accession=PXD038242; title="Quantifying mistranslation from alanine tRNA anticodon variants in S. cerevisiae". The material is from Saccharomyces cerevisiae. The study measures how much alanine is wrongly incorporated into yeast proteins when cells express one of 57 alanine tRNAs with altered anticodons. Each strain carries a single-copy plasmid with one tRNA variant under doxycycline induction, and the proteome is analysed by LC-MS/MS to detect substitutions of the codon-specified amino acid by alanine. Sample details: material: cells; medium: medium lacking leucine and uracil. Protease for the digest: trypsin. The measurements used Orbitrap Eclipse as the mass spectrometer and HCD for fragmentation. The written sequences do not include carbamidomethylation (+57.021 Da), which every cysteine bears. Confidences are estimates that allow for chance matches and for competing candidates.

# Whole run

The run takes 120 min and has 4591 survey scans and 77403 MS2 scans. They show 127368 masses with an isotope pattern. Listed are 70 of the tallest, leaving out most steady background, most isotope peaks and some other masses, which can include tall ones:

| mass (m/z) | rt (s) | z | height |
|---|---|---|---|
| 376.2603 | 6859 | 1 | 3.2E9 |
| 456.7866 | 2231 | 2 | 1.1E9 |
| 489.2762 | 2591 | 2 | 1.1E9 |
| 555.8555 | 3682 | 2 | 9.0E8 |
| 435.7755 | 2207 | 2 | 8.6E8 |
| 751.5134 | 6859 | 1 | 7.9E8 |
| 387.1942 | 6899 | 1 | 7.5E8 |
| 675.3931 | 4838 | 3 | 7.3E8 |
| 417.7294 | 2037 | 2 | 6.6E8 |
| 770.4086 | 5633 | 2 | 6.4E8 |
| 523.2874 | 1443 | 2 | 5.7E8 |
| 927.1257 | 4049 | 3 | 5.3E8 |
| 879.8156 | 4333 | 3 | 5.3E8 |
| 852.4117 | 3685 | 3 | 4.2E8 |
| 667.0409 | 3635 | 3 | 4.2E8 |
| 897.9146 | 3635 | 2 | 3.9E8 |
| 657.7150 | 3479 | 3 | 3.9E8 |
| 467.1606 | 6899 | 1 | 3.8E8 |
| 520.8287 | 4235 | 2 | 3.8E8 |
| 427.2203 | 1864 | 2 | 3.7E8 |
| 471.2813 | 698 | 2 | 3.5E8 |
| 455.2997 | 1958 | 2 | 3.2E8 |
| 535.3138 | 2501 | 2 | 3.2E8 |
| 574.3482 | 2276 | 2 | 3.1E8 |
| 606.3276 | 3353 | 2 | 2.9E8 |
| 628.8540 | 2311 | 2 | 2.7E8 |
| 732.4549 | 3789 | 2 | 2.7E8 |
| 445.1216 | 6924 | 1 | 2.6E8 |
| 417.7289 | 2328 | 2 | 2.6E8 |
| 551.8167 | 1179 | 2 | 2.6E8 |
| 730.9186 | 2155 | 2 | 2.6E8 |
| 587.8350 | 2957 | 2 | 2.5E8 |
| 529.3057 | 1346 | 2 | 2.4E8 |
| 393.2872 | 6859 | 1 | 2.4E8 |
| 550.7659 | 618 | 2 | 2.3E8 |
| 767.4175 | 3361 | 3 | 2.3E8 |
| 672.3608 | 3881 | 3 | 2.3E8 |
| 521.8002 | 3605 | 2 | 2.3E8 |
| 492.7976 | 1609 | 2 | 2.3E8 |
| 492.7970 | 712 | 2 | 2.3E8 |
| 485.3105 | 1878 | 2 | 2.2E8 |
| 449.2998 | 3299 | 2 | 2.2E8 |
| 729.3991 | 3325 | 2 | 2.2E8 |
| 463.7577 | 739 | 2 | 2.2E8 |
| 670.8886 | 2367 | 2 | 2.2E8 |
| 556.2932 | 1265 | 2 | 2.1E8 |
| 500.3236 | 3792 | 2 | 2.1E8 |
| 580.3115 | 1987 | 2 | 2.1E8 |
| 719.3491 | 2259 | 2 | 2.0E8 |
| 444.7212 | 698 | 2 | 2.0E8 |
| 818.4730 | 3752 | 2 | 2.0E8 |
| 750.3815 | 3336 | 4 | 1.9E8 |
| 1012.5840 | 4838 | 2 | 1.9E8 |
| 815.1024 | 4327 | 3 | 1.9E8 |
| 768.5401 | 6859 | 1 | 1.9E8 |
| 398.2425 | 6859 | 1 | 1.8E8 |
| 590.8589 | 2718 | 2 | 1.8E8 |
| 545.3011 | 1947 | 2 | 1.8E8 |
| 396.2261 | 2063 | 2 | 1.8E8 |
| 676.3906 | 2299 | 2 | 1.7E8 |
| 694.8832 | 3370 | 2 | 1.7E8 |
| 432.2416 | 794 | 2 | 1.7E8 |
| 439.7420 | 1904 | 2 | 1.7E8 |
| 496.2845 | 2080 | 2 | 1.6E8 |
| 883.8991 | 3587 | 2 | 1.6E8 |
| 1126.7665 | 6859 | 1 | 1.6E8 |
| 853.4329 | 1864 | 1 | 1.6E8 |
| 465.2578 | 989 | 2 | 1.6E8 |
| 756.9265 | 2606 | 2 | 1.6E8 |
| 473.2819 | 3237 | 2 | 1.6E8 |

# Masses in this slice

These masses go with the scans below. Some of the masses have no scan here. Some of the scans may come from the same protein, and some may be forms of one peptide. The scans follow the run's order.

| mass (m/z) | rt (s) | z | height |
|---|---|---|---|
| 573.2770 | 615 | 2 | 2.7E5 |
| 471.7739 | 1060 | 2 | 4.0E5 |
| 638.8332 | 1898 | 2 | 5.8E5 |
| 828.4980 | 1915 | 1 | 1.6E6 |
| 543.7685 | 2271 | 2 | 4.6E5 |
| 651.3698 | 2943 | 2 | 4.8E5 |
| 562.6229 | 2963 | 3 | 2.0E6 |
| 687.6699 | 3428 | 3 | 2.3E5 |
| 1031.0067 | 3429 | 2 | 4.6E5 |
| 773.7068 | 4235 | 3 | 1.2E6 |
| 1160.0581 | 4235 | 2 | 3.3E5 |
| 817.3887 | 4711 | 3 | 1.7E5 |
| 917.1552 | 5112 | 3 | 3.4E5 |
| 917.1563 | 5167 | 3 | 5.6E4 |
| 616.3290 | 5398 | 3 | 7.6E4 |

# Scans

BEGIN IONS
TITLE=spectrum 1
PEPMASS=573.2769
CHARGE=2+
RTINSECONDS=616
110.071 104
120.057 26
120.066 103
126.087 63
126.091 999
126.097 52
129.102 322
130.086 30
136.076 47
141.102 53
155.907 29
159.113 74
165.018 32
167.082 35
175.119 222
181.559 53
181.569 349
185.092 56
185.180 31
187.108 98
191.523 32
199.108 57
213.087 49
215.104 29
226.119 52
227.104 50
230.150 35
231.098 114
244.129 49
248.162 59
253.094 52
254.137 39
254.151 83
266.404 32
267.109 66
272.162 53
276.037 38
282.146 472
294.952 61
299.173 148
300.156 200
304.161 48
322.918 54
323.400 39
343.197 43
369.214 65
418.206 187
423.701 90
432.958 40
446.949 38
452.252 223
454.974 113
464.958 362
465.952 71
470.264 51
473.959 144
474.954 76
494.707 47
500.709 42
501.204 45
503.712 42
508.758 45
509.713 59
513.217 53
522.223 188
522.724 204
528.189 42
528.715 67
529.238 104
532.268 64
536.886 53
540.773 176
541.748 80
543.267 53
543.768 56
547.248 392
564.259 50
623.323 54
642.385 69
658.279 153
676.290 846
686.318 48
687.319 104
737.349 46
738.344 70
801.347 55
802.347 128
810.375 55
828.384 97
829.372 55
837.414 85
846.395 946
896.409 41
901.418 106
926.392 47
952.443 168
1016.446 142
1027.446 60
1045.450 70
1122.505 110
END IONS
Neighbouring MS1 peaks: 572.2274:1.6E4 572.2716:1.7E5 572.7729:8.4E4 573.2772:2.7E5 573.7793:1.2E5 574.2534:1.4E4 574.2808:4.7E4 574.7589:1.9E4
First choice: EK(ac)K(ac)EENER (0.90)
Peak annotations:
  126.091 imm K(ac)-NH3
  846.395 y6
  676.290 y5
  282.146 b2-H2O
  547.248 y4
  452.252 b3-H2O
  175.119 y1
  300.156 b2
  418.206 y3
  658.279 y5-H2O
  529.238 y4-H2O
  828.384 y6-H2O
  423.701 y6(2+)
  829.372 y6-NH3
  272.162 a2
  470.264 b3
  304.161 y2
  508.758 y7(2+)

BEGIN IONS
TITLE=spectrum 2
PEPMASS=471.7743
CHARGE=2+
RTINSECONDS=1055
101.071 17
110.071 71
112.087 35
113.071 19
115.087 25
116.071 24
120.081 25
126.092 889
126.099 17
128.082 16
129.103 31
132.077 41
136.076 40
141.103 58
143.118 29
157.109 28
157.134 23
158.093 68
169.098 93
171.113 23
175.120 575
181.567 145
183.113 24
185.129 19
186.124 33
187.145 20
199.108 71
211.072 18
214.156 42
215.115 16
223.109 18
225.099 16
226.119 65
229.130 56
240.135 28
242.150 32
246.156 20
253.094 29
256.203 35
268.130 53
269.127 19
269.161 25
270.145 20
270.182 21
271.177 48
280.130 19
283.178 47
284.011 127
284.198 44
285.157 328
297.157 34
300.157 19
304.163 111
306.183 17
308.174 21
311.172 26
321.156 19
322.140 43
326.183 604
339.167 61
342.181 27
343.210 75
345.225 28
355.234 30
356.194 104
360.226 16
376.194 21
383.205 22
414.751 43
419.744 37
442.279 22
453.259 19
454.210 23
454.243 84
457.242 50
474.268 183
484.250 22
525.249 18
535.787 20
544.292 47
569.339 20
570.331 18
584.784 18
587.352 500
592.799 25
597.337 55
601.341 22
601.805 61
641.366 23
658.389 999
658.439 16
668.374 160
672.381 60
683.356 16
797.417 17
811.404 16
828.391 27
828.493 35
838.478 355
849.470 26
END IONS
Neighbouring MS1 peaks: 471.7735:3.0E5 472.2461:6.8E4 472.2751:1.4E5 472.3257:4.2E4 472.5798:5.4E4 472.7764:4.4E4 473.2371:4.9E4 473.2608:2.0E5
First choice: NK(ac)ALK(ac)ER (0.90)
Peak annotations:
  658.389 y5
  126.092 imm K(ac)-NH3
  175.120 y1
  587.352 y4
  285.157 b2
  474.268 y3
  304.163 y2
  356.194 b3
  158.093 y1-NH3
  339.167 b3-NH3
  268.130 b2-NH3
  457.242 y3-NH3
  284.198 internal-LK(ac)
  414.751 y6(2+)
  214.156 internal-K(ac)A-CO
  256.203 internal-LK(ac)-CO
  828.493 y6
  112.087 imm R-NH3
  242.150 internal-K(ac)A
  355.234 internal-K(ac)AL
  143.118 imm K(ac)
  157.109 y1-H2O
  641.366 y5-NH3
  157.134 internal-AL-CO
  569.339 y4-H2O
  185.129 internal-AL
  300.157 internal-K(ac)E
  570.331 y4-NH3

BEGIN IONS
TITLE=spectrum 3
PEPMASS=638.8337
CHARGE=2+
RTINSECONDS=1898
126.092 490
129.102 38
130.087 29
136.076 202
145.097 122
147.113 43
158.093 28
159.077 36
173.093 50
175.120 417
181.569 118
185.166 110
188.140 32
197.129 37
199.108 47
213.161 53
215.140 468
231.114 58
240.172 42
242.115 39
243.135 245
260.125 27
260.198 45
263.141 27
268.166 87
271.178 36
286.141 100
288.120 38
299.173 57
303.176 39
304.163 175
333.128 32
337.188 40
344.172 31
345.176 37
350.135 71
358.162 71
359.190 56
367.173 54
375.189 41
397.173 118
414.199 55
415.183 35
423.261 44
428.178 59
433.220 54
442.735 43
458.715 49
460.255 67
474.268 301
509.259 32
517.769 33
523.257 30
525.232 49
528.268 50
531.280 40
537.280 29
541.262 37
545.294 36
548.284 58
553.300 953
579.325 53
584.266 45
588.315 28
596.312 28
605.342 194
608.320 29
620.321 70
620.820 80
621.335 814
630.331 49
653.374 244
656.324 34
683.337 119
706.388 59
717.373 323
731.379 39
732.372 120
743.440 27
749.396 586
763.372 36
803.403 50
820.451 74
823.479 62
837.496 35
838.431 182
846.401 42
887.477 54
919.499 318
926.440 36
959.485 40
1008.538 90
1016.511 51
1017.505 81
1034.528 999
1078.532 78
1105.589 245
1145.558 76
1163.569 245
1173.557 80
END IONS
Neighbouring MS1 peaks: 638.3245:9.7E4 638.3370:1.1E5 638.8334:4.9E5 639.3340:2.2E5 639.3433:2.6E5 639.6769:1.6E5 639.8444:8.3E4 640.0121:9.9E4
First choice: LEDK(ac)QFK(ac)ER (0.90)
Peak annotations:
  1034.528 y7
  621.335 y4
  749.396 y5
  126.092 imm K(ac)-NH3
  215.140 a2
  175.120 y1
  919.499 y6
  474.268 y3
  243.135 b2
  1163.569 y8
  304.163 y2
  732.372 y5-NH3
  397.173 internal-EDK(ac)-H2O
  286.141 internal-DK(ac)
  1017.505 y7-NH3
  1145.558 y8-H2O
  358.162 b3
  460.255 y6(2+)
  299.173 internal-K(ac)Q
  414.199 internal-DK(ac)Q
  1016.511 y7-H2O
  528.268 b4
  803.403 b6
  731.379 y5-H2O
  271.178 internal-K(ac)Q-CO
  415.183 internal-EDK(ac)
  656.324 b5
  517.769 y7(2+)
  509.259 y7-NH3(2+)
  158.093 y1-NH3

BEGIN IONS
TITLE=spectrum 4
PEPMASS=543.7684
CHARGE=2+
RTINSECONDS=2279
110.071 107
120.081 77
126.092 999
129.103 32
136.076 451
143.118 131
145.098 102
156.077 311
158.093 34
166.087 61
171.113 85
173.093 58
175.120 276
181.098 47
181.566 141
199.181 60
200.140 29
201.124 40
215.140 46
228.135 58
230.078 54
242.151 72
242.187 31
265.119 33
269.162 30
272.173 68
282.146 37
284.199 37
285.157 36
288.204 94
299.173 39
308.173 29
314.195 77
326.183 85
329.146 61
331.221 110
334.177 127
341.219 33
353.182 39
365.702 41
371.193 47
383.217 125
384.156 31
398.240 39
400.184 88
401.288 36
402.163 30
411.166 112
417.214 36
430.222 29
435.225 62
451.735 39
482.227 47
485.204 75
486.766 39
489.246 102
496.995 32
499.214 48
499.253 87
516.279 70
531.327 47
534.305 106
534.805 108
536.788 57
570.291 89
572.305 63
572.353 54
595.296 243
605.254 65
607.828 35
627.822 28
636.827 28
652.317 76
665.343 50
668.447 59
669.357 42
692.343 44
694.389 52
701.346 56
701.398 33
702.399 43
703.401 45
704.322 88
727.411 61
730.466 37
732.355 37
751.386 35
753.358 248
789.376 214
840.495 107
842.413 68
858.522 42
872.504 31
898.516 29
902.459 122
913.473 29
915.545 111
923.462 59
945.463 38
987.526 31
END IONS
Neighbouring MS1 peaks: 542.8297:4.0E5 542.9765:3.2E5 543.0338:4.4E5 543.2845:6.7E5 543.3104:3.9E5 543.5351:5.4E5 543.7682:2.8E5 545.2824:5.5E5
First choice: YK(ac)TYYGIH (0.99)
Peak annotations:
  126.092 imm K(ac)-NH3
  136.076 imm Y
  156.077 y1
  753.358 y6
  143.118 imm K(ac)
  334.177 b2
  110.071 imm H
  489.246 y4
  326.183 y3
  652.317 y5
  485.204 internal-TYYG
  435.225 b3
  923.462 y7
  417.214 b3-H2O
  384.156 internal-YYG
  269.162 y2
  308.173 y3-H2O

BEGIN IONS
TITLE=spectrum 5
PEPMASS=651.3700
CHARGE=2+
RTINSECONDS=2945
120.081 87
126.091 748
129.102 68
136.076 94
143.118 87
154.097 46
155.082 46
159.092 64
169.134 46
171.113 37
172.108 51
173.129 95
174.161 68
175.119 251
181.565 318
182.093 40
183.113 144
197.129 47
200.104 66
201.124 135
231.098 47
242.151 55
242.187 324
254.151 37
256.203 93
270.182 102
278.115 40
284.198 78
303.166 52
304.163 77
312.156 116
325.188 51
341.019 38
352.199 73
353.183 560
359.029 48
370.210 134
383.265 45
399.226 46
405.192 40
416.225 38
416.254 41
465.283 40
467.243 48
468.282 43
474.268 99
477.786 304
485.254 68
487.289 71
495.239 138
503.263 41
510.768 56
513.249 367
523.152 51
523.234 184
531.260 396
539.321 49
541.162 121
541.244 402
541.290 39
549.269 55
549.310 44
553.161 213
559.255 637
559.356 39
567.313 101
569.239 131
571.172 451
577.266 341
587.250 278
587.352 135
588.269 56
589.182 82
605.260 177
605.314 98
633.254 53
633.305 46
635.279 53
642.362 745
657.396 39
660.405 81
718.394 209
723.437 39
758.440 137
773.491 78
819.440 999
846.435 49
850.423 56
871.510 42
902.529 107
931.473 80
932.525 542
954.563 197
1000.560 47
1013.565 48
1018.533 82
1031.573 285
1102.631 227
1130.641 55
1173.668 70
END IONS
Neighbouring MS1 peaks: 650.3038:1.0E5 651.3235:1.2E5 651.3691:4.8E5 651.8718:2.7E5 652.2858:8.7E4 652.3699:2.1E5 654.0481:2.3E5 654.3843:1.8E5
First choice: QAK(ac)ITMLK(ac)ER (0.90)
Peak annotations:
  819.440 y6
  126.091 imm K(ac)-NH3
  642.362 precursor-H2O(2+)
  353.183 b3-NH3
  932.525 y7
  175.119 y1
  1102.631 y8
  718.394 y5
  587.352 y4
  370.210 b3
  567.313 b5-NH3
  474.268 y3
  143.118 imm K(ac)
  304.163 y2
  352.199 b3-H2O
  1173.668 y9
  200.104 b2
  172.108 a2
  465.283 b4-H2O
  182.093 b2-H2O

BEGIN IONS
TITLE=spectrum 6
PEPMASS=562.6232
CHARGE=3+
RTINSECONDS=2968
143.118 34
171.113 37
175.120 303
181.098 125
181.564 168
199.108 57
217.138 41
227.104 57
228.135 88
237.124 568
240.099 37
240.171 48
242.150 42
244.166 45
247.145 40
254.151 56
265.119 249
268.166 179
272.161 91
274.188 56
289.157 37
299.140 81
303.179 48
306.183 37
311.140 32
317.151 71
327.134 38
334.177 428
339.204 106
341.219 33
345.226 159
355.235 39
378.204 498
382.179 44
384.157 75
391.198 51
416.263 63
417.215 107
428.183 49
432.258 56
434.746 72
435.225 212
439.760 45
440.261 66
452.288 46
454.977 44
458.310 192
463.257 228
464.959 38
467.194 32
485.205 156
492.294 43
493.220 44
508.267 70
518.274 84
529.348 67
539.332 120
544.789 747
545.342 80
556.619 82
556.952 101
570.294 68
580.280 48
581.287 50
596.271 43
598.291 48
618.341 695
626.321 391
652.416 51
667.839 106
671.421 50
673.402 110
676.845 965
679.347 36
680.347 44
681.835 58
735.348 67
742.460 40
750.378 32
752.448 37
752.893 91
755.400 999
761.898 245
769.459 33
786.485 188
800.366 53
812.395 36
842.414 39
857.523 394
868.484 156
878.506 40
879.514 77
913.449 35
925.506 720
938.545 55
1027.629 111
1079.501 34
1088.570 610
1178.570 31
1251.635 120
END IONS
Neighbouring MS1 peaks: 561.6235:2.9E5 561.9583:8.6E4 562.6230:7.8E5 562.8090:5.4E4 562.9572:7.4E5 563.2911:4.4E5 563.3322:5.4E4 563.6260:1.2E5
Relative to scan 4, the neutral mass is about 599.33 Da heavier. The peaks in common include scan 4's b2 and b3. Moved by the same mass: scan 4's y1 to 755.400 (y6 here), y2 to 868.484 (y7 here), y3 to 925.506 (y8 here), y4 to 1088.570 (y9 here), y5 to 1251.635 (y10 here).
First choice: YK(ac)TYYGIHCLAVR (0.99)
Peak annotations:
  755.400 y6
  676.845 y11(2+)
  544.789 y9(2+)
  925.506 y8
  618.341 y5
  1088.570 y9
  237.124 internal-TY-CO
  378.204 y6(2+)
  334.177 b2
  626.321 y10(2+)
  175.120 y1
  265.119 internal-TY
  761.898 y12(2+)
  463.257 y8(2+)
  435.225 b3
  458.310 y4
  345.226 y3
  485.205 internal-TYYG
  868.484 y7
  1251.635 y10
  417.215 b3-H2O
  667.839 y11-H2O(2+)
  556.952 precursor-NH3(3+)
  272.161 internal-K(ac)T
  752.893 y12-H2O(2+)
  556.619 precursor-H2O(3+)
  299.140 internal-YY-CO
  384.157 internal-YYG
  434.746 y7(2+)
  317.151 b2-NH3
  508.267 y12(3+)
  570.294 a4
  254.151 internal-K(ac)T-H2O
  274.188 y2
  800.366 b6-H2O
  428.183 internal-TYY
  580.280 b4-H2O
  598.291 b4
  244.166 internal-K(ac)T-CO
  327.134 internal-YY
  171.113 internal-GI
  306.183 a2
  913.449 b7-H2O
  143.118 imm K(ac)

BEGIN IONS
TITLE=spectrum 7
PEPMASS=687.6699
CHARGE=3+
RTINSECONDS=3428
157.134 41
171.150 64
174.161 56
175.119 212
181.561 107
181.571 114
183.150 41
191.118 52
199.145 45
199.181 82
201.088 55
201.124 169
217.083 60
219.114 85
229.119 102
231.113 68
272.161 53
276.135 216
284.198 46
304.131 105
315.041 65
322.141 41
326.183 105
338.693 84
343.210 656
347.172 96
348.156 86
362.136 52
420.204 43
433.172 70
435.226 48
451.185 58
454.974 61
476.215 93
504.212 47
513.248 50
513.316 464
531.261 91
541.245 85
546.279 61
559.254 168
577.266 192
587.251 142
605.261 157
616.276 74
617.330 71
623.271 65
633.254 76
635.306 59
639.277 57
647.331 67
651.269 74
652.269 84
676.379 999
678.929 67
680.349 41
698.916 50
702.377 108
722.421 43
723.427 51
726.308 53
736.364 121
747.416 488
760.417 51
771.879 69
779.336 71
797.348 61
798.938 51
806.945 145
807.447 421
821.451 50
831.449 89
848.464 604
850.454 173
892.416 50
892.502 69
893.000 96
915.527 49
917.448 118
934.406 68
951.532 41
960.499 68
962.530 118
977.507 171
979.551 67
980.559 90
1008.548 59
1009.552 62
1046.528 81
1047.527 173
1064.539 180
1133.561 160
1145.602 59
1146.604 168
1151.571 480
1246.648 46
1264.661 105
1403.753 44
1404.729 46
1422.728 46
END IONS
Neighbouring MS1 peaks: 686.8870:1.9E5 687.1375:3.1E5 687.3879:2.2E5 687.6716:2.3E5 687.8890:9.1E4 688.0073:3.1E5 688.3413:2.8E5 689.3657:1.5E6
First choice: GAFAEYSAISSETAYK(ac)PAR (0.99)
Peak annotations:
  676.379 y5
  343.210 y3
  848.464 y7
  747.416 y6
  1151.571 y10
  513.316 y4
  276.135 b3
  175.119 y1
  1064.539 y9
  977.507 y8
  201.124 internal-IS
  1133.561 y10-H2O
  304.131 internal-YSA-H2O
  1264.661 y11
  326.183 y3-NH3
  347.172 b4
  476.215 b5
  348.156 internal-FAE
  219.114 internal-AF
  338.693 y5(2+)
  1046.528 y9-H2O
  779.336 b8-H2O
  797.348 b8
  217.083 internal-SE
  451.185 internal-AEYS
  639.277 b6
  201.088 internal-AE
  272.161 internal-SAI
  726.308 b7
  191.118 internal-AF-CO
  892.416 b9-H2O
  435.226 internal-YSAI
  1246.648 y11-H2O
  1422.728 y13
  322.141 internal-YSA

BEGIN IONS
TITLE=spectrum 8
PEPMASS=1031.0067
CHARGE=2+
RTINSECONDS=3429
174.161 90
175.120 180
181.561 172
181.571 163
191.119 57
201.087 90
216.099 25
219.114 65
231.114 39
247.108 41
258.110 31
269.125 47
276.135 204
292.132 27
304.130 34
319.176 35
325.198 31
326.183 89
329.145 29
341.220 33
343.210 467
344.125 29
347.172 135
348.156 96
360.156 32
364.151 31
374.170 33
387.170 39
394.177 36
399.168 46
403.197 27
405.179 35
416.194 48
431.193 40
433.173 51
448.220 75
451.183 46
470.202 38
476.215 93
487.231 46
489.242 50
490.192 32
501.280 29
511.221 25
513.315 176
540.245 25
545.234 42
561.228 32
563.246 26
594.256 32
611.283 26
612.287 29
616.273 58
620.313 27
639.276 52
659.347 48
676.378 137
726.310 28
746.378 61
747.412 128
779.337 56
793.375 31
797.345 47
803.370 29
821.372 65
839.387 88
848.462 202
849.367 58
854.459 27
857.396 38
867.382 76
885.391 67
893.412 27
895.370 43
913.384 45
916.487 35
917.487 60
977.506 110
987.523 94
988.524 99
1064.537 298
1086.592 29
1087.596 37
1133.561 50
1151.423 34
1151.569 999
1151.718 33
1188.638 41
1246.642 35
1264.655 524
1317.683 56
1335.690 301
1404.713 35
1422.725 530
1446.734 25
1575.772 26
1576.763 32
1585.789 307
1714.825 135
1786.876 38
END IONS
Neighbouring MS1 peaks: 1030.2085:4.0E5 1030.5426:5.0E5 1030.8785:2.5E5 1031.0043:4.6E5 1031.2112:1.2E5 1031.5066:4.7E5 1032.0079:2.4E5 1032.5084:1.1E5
The same neutral mass as scan 7, at another charge and at about the same time. Shared peaks include scan 7's y5, y6, y7, y8, y9, y10, y11 and y13.
First choice: GAFAEYSAISSETAYK(ac)PAR (0.99)
Peak annotations:
  1151.569 y10
  1422.725 y13
  1264.655 y11
  343.210 y3
  1585.789 y14
  1335.690 y12
  1064.537 y9
  276.135 b3
  848.462 y7
  175.120 y1
  513.315 y4
  676.378 y5
  347.172 b4
  1714.825 y15
  747.412 y6
  977.506 y8
  348.156 internal-FAE
  476.215 b5
  201.087 internal-AE
  326.183 y3-NH3
  448.220 a5
  219.114 internal-AF
  191.119 internal-AF-CO
  779.337 b8-H2O
  1317.683 y12-H2O
  639.276 b6
  1133.561 y10-H2O
  659.347 y5-NH3
  797.345 b8
  451.183 internal-AEYS
  1404.713 y13-H2O
  319.176 a4
  1246.642 y11-H2O
  364.151 internal-AEY
  325.198 y3-H2O
  726.310 b7
  611.283 a6
  511.221 internal-FAEY

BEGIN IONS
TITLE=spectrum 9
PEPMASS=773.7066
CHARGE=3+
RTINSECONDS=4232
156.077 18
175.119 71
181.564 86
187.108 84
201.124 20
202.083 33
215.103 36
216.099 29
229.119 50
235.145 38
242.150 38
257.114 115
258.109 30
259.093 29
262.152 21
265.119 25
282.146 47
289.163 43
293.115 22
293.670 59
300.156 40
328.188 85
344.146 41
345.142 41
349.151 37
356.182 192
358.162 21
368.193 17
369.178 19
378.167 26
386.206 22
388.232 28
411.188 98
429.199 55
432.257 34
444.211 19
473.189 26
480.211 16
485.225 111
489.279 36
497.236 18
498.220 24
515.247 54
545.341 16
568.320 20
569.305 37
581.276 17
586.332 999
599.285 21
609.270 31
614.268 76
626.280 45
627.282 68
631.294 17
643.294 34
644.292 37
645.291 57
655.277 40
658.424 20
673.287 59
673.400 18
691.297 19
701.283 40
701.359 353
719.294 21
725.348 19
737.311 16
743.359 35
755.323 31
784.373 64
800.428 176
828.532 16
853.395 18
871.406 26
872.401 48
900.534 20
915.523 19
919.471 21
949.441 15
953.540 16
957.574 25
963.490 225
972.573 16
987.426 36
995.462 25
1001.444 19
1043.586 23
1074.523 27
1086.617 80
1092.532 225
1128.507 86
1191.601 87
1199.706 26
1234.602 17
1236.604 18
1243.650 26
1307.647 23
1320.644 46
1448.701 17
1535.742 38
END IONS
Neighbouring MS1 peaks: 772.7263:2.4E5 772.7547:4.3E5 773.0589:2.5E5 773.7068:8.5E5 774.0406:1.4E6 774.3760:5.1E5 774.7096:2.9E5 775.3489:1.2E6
First choice: (ac)-VDVEEK(ac)SQEVEYVDPTVNR (0.99)
Peak annotations:
  586.332 y5
  701.359 y6
  963.490 y8
  1092.532 y9
  356.182 b3
  800.428 y7
  257.114 b2
  485.225 b4
  411.188 internal-EEK(ac)-H2O
  1191.601 y10
  1128.507 b9
  328.188 a3
  187.108 internal-DV-CO
  614.268 b5
  175.119 y1
  784.373 b6
  293.670 y5(2+)
  429.199 internal-EEK(ac)
  515.247 internal-EK(ac)SQ
  229.119 a2
  282.146 internal-EK(ac)-H2O
  1320.644 y11
  289.163 y2
  345.142 internal-SQE
  344.146 internal-DVE
  300.156 internal-EK(ac)
  1535.742 y13
  569.305 y5-NH3
  215.103 internal-DV
  489.279 y4
  258.109 internal-QE
  259.093 internal-EE
  216.099 internal-SQ
  388.232 y3
  1074.523 y9-H2O
  378.167 internal-YVD
  871.406 b7
  473.189 internal-DVEE
  265.119 internal-EY-CO
  293.115 internal-EY
  386.206 internal-K(ac)SQ
  358.162 internal-VEE
  568.320 y5-H2O
  201.124 internal-TV
  444.211 internal-SQEV
  853.395 b7-H2O
  1448.701 y12
  368.193 internal-K(ac)SQ-H2O

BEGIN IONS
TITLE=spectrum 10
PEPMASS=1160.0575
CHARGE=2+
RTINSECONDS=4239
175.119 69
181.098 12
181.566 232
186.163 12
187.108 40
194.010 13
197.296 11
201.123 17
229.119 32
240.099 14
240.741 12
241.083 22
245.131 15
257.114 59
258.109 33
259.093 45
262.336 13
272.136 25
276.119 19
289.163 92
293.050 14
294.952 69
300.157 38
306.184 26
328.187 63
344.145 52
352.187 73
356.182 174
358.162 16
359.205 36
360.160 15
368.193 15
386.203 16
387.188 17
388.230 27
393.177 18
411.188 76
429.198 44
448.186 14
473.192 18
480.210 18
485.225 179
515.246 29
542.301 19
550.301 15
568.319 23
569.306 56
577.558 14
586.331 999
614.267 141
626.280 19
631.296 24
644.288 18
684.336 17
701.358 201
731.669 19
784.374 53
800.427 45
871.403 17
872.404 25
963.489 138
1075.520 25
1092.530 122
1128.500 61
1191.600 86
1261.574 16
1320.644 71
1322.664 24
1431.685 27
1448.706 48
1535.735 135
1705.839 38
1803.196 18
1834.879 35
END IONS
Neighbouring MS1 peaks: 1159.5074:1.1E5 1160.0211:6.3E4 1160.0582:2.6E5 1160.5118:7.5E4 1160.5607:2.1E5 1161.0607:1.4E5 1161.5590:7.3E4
Same neutral mass as scan 9, in a different charge state and at about the same time. Recurring here: that scan's y6, y7, y8, y9, y10, y11, y12 and y13.
First choice: (ac)-VDVEEK(ac)SQEVEYVDPTVNR (0.99)
Peak annotations:
  586.331 y5
  701.358 y6
  485.225 b4
  356.182 b3
  614.267 b5
  963.489 y8
  1535.735 y13
  1092.530 y9
  289.163 y2
  1191.600 y10
  411.188 internal-EEK(ac)-H2O
  1320.644 y11
  175.119 y1
  328.187 a3
  1128.500 b9
  257.114 b2
  569.306 y5-NH3
  784.374 b6
  344.145 internal-DVE
  1448.706 y12
  800.427 y7
  259.093 internal-EE
  429.198 internal-EEK(ac)
  1705.839 y14
  300.157 internal-EK(ac)
  1834.879 y15
  258.109 internal-QE
  229.119 a2
  515.246 internal-EK(ac)SQ
  388.230 y3
  1431.685 y12-NH3
  272.136 y2-NH3
  568.319 y5-H2O
  241.083 internal-EE-H2O
  473.192 internal-DVEE
  684.336 y6-NH3
  387.188 internal-EK(ac)S
  871.403 b7
  201.123 internal-TV
  386.203 internal-K(ac)SQ
  358.162 internal-VEE
  368.193 internal-K(ac)SQ-H2O
  240.099 internal-QE-H2O

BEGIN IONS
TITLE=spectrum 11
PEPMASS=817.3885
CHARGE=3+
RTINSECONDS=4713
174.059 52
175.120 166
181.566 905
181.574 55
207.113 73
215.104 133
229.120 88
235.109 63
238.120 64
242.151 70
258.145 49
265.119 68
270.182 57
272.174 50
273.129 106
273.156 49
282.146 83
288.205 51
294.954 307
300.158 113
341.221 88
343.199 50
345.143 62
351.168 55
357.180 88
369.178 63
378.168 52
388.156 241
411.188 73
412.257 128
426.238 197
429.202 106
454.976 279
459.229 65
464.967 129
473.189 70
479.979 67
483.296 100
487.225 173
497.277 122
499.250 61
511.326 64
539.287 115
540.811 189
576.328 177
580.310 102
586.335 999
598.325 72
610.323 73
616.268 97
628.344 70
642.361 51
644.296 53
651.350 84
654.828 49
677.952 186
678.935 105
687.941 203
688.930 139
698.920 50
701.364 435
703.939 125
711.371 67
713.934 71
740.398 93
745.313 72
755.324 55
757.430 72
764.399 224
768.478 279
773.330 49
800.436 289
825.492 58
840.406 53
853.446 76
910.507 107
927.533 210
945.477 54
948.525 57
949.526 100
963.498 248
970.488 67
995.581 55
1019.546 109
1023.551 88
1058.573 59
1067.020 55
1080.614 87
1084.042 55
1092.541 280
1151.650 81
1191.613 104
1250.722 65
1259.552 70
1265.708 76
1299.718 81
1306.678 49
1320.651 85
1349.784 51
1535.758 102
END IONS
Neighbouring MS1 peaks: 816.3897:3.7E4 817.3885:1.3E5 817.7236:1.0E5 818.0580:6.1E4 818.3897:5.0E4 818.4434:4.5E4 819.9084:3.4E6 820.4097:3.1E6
Compared with scan 10, the neutral mass is about 131.04 Da heavier. Shared peaks include that scan's y5, y6, y7, y8, y9, y10, y11 and y13. Moved by the same mass: that scan's b2 to 388.156 (b3 here), b3 to 487.225 (b4 here), b4 to 616.268 (b5 here), b5 to 745.313 (b6 here), b9 to 1259.552 (b10 here).
First choice: (ac)-MVDVEEK(ac)SQEVEYVDPTVNR (0.99)
Peak annotations:
  586.335 y5
  701.364 y6
  800.436 y7
  1092.541 y9
  963.498 y8
  388.156 b3
  487.225 b4
  175.120 y1
  429.202 internal-EEK(ac)
  273.129 b2
  1191.613 y10
  1535.758 y13
  616.268 b5
  357.180 internal-QEV
  1320.651 y11
  411.188 internal-EEK(ac)-H2O
  745.313 b6
  1259.552 b10
  473.189 internal-DVEE
  459.229 a4
  345.143 internal-SQE
  945.477 y8-H2O
  174.059 b1
  378.168 internal-YVD

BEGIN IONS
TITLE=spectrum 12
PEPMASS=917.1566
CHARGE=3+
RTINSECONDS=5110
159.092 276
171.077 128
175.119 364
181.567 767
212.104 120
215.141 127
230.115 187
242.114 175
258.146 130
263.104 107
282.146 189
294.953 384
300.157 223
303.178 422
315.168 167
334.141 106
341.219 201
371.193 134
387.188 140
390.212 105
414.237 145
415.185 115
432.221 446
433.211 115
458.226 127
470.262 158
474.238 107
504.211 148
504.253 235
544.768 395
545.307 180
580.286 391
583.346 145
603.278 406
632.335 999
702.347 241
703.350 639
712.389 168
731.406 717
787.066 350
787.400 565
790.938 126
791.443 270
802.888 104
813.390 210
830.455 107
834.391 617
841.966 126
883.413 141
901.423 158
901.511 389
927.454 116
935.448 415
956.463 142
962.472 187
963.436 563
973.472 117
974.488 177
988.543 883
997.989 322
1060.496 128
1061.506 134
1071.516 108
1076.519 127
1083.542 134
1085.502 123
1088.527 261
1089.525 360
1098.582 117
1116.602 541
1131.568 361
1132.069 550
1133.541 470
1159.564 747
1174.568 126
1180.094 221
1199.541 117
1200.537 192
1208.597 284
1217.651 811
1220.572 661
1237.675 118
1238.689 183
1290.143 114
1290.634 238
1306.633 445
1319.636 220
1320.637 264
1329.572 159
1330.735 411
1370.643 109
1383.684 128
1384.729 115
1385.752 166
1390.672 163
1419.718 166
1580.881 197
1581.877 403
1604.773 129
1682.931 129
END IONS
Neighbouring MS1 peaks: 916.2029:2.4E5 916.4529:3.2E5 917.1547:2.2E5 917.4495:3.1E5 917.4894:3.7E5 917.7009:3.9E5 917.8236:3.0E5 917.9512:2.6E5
First choice: VPNYEVSEK(ac)AFLLTQSK(ac)VSIEQR (0.90)
Peak annotations:
  632.335 y5
  988.543 y8
  1217.651 y10
  1159.564 b10
  731.406 y6
  1116.602 y9
  432.221 y3
  1306.633 b11
  303.178 y2
  1330.735 y11
  603.278 b5
  544.768 b9(2+)
  580.286 b10(2+)
  901.511 y7
  175.119 y1
  1131.568 a10
  1088.527 b9
  702.347 b6
  545.307 y4
  1419.718 b12
  504.211 internal-PNYE
  387.188 internal-SEK(ac)
  371.193 internal-EK(ac)A
  458.226 internal-SEK(ac)A
  1098.582 y9-H2O
  474.238 b4

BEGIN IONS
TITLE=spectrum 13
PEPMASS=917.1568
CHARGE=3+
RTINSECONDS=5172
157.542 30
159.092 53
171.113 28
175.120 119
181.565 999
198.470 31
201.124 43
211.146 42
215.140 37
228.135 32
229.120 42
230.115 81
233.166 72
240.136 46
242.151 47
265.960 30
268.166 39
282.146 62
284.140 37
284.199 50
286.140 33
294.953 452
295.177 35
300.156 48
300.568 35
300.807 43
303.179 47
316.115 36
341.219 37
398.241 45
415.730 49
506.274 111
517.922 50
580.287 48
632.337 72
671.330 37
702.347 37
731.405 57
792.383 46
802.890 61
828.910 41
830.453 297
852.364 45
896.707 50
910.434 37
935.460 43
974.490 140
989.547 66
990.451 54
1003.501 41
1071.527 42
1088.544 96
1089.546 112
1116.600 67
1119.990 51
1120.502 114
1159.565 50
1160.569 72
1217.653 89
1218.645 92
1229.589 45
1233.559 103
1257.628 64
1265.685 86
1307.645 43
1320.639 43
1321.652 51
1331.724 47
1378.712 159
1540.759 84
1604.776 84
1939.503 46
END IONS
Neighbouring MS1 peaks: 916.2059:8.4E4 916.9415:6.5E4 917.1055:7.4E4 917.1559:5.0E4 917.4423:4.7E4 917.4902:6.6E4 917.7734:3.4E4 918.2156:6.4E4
First choice: VPNYEVSEK(ac)AFLLTQSK(ac)VSIEQR (0.40)
Peak annotations:
  175.120 y1
  1217.653 y10
  632.337 y5
  1116.600 y9
  731.405 y6
  1159.565 b10
  580.287 b10(2+)
  303.179 y2
  702.347 b6

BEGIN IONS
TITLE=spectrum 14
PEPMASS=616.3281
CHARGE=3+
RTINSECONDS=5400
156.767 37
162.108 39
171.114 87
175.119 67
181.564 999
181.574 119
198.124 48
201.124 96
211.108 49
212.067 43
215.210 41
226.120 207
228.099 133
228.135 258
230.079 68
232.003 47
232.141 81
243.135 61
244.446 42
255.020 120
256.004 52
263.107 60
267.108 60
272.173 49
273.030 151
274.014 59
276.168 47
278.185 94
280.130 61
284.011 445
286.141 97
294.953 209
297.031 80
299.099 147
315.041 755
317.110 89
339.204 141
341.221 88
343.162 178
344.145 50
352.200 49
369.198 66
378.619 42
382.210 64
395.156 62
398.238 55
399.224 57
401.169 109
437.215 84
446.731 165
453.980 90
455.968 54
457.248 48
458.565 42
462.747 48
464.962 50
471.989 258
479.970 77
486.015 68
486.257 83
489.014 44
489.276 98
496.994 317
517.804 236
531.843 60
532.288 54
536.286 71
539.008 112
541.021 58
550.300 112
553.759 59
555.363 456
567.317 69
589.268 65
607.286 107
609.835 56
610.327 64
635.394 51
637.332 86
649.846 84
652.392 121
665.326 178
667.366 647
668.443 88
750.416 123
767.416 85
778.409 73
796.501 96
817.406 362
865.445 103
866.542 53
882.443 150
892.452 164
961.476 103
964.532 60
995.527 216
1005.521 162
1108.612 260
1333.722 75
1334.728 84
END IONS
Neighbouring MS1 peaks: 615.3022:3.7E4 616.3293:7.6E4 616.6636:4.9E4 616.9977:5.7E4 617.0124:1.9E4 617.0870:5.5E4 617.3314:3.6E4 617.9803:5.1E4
First choice: GLDDIPQLLDDIK(ac)HGR (0.99)
Peak annotations:
  667.366 y11(2+)
  1108.612 y9
  995.527 y8
  882.443 y7
  652.392 y5
  401.169 b4
  286.141 b3
  171.114 b2
  767.416 y6
  1334.728 y11 iso1
  232.141 y2
  1333.722 y11
  175.119 y1
  369.198 y3
  610.327 precursor-H2O(3+)
  609.835 y10-H2O(2+)

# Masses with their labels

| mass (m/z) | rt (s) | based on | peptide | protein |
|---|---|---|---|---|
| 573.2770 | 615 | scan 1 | EK(ac)K(ac)EENER | CGR1 |
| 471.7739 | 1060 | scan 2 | NK(ac)ALK(ac)ER | CGR1 |
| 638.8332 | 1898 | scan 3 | LEDK(ac)QFK(ac)ER | CGR1 |
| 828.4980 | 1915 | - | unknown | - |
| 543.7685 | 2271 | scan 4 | YK(ac)TYYGIH | RPN7 |
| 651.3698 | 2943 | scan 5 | QAK(ac)ITMLK(ac)ER | CGR1 |
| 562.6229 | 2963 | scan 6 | YK(ac)TYYGIHCLAVR | RPN7 |
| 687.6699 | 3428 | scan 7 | GAFAEYSAISSETAYK(ac)PAR | YNL134C |
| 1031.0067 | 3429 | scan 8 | GAFAEYSAISSETAYK(ac)PAR | YNL134C |
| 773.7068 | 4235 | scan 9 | (ac)-VDVEEK(ac)SQEVEYVDPTVNR | RPN7 |
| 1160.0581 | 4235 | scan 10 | (ac)-VDVEEK(ac)SQEVEYVDPTVNR | RPN7 |
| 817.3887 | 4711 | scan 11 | (ac)-MVDVEEK(ac)SQEVEYVDPTVNR | RPN7 |
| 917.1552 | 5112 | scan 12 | VPNYEVSEK(ac)AFLLTQSK(ac)VSIEQR | RPN7 |
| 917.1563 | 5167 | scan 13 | VPNYEVSEK(ac)AFLLTQSK(ac)VSIEQR (only a guess) | RPN7, if the peptide is right |
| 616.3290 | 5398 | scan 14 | GLDDIPQLLDDIK(ac)HGR | YNL134C |

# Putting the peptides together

- Scans 1, 2, 3 and 5: 4 peptides of rRNA-processing protein CGR1 (CGR1, P53188). These scans cover residues 52-60, 73-82, 84-91 and 114-120 of its 120 residues.
- Scans 4, 6, 9, 10, 11 and 12: 5 peptides of 26S proteasome regulatory subunit RPN7 (RPN7, Q06103). These scans cover residues 1-43 and 210-222 of its 429 residues. Scan 13 may belong here too.
- Scans 7, 8 and 14: 2 peptides of Uncharacterized protein YNL134C (YNL134C, P53912). These scans cover residues 104-122 and 350-365 of its 376 residues.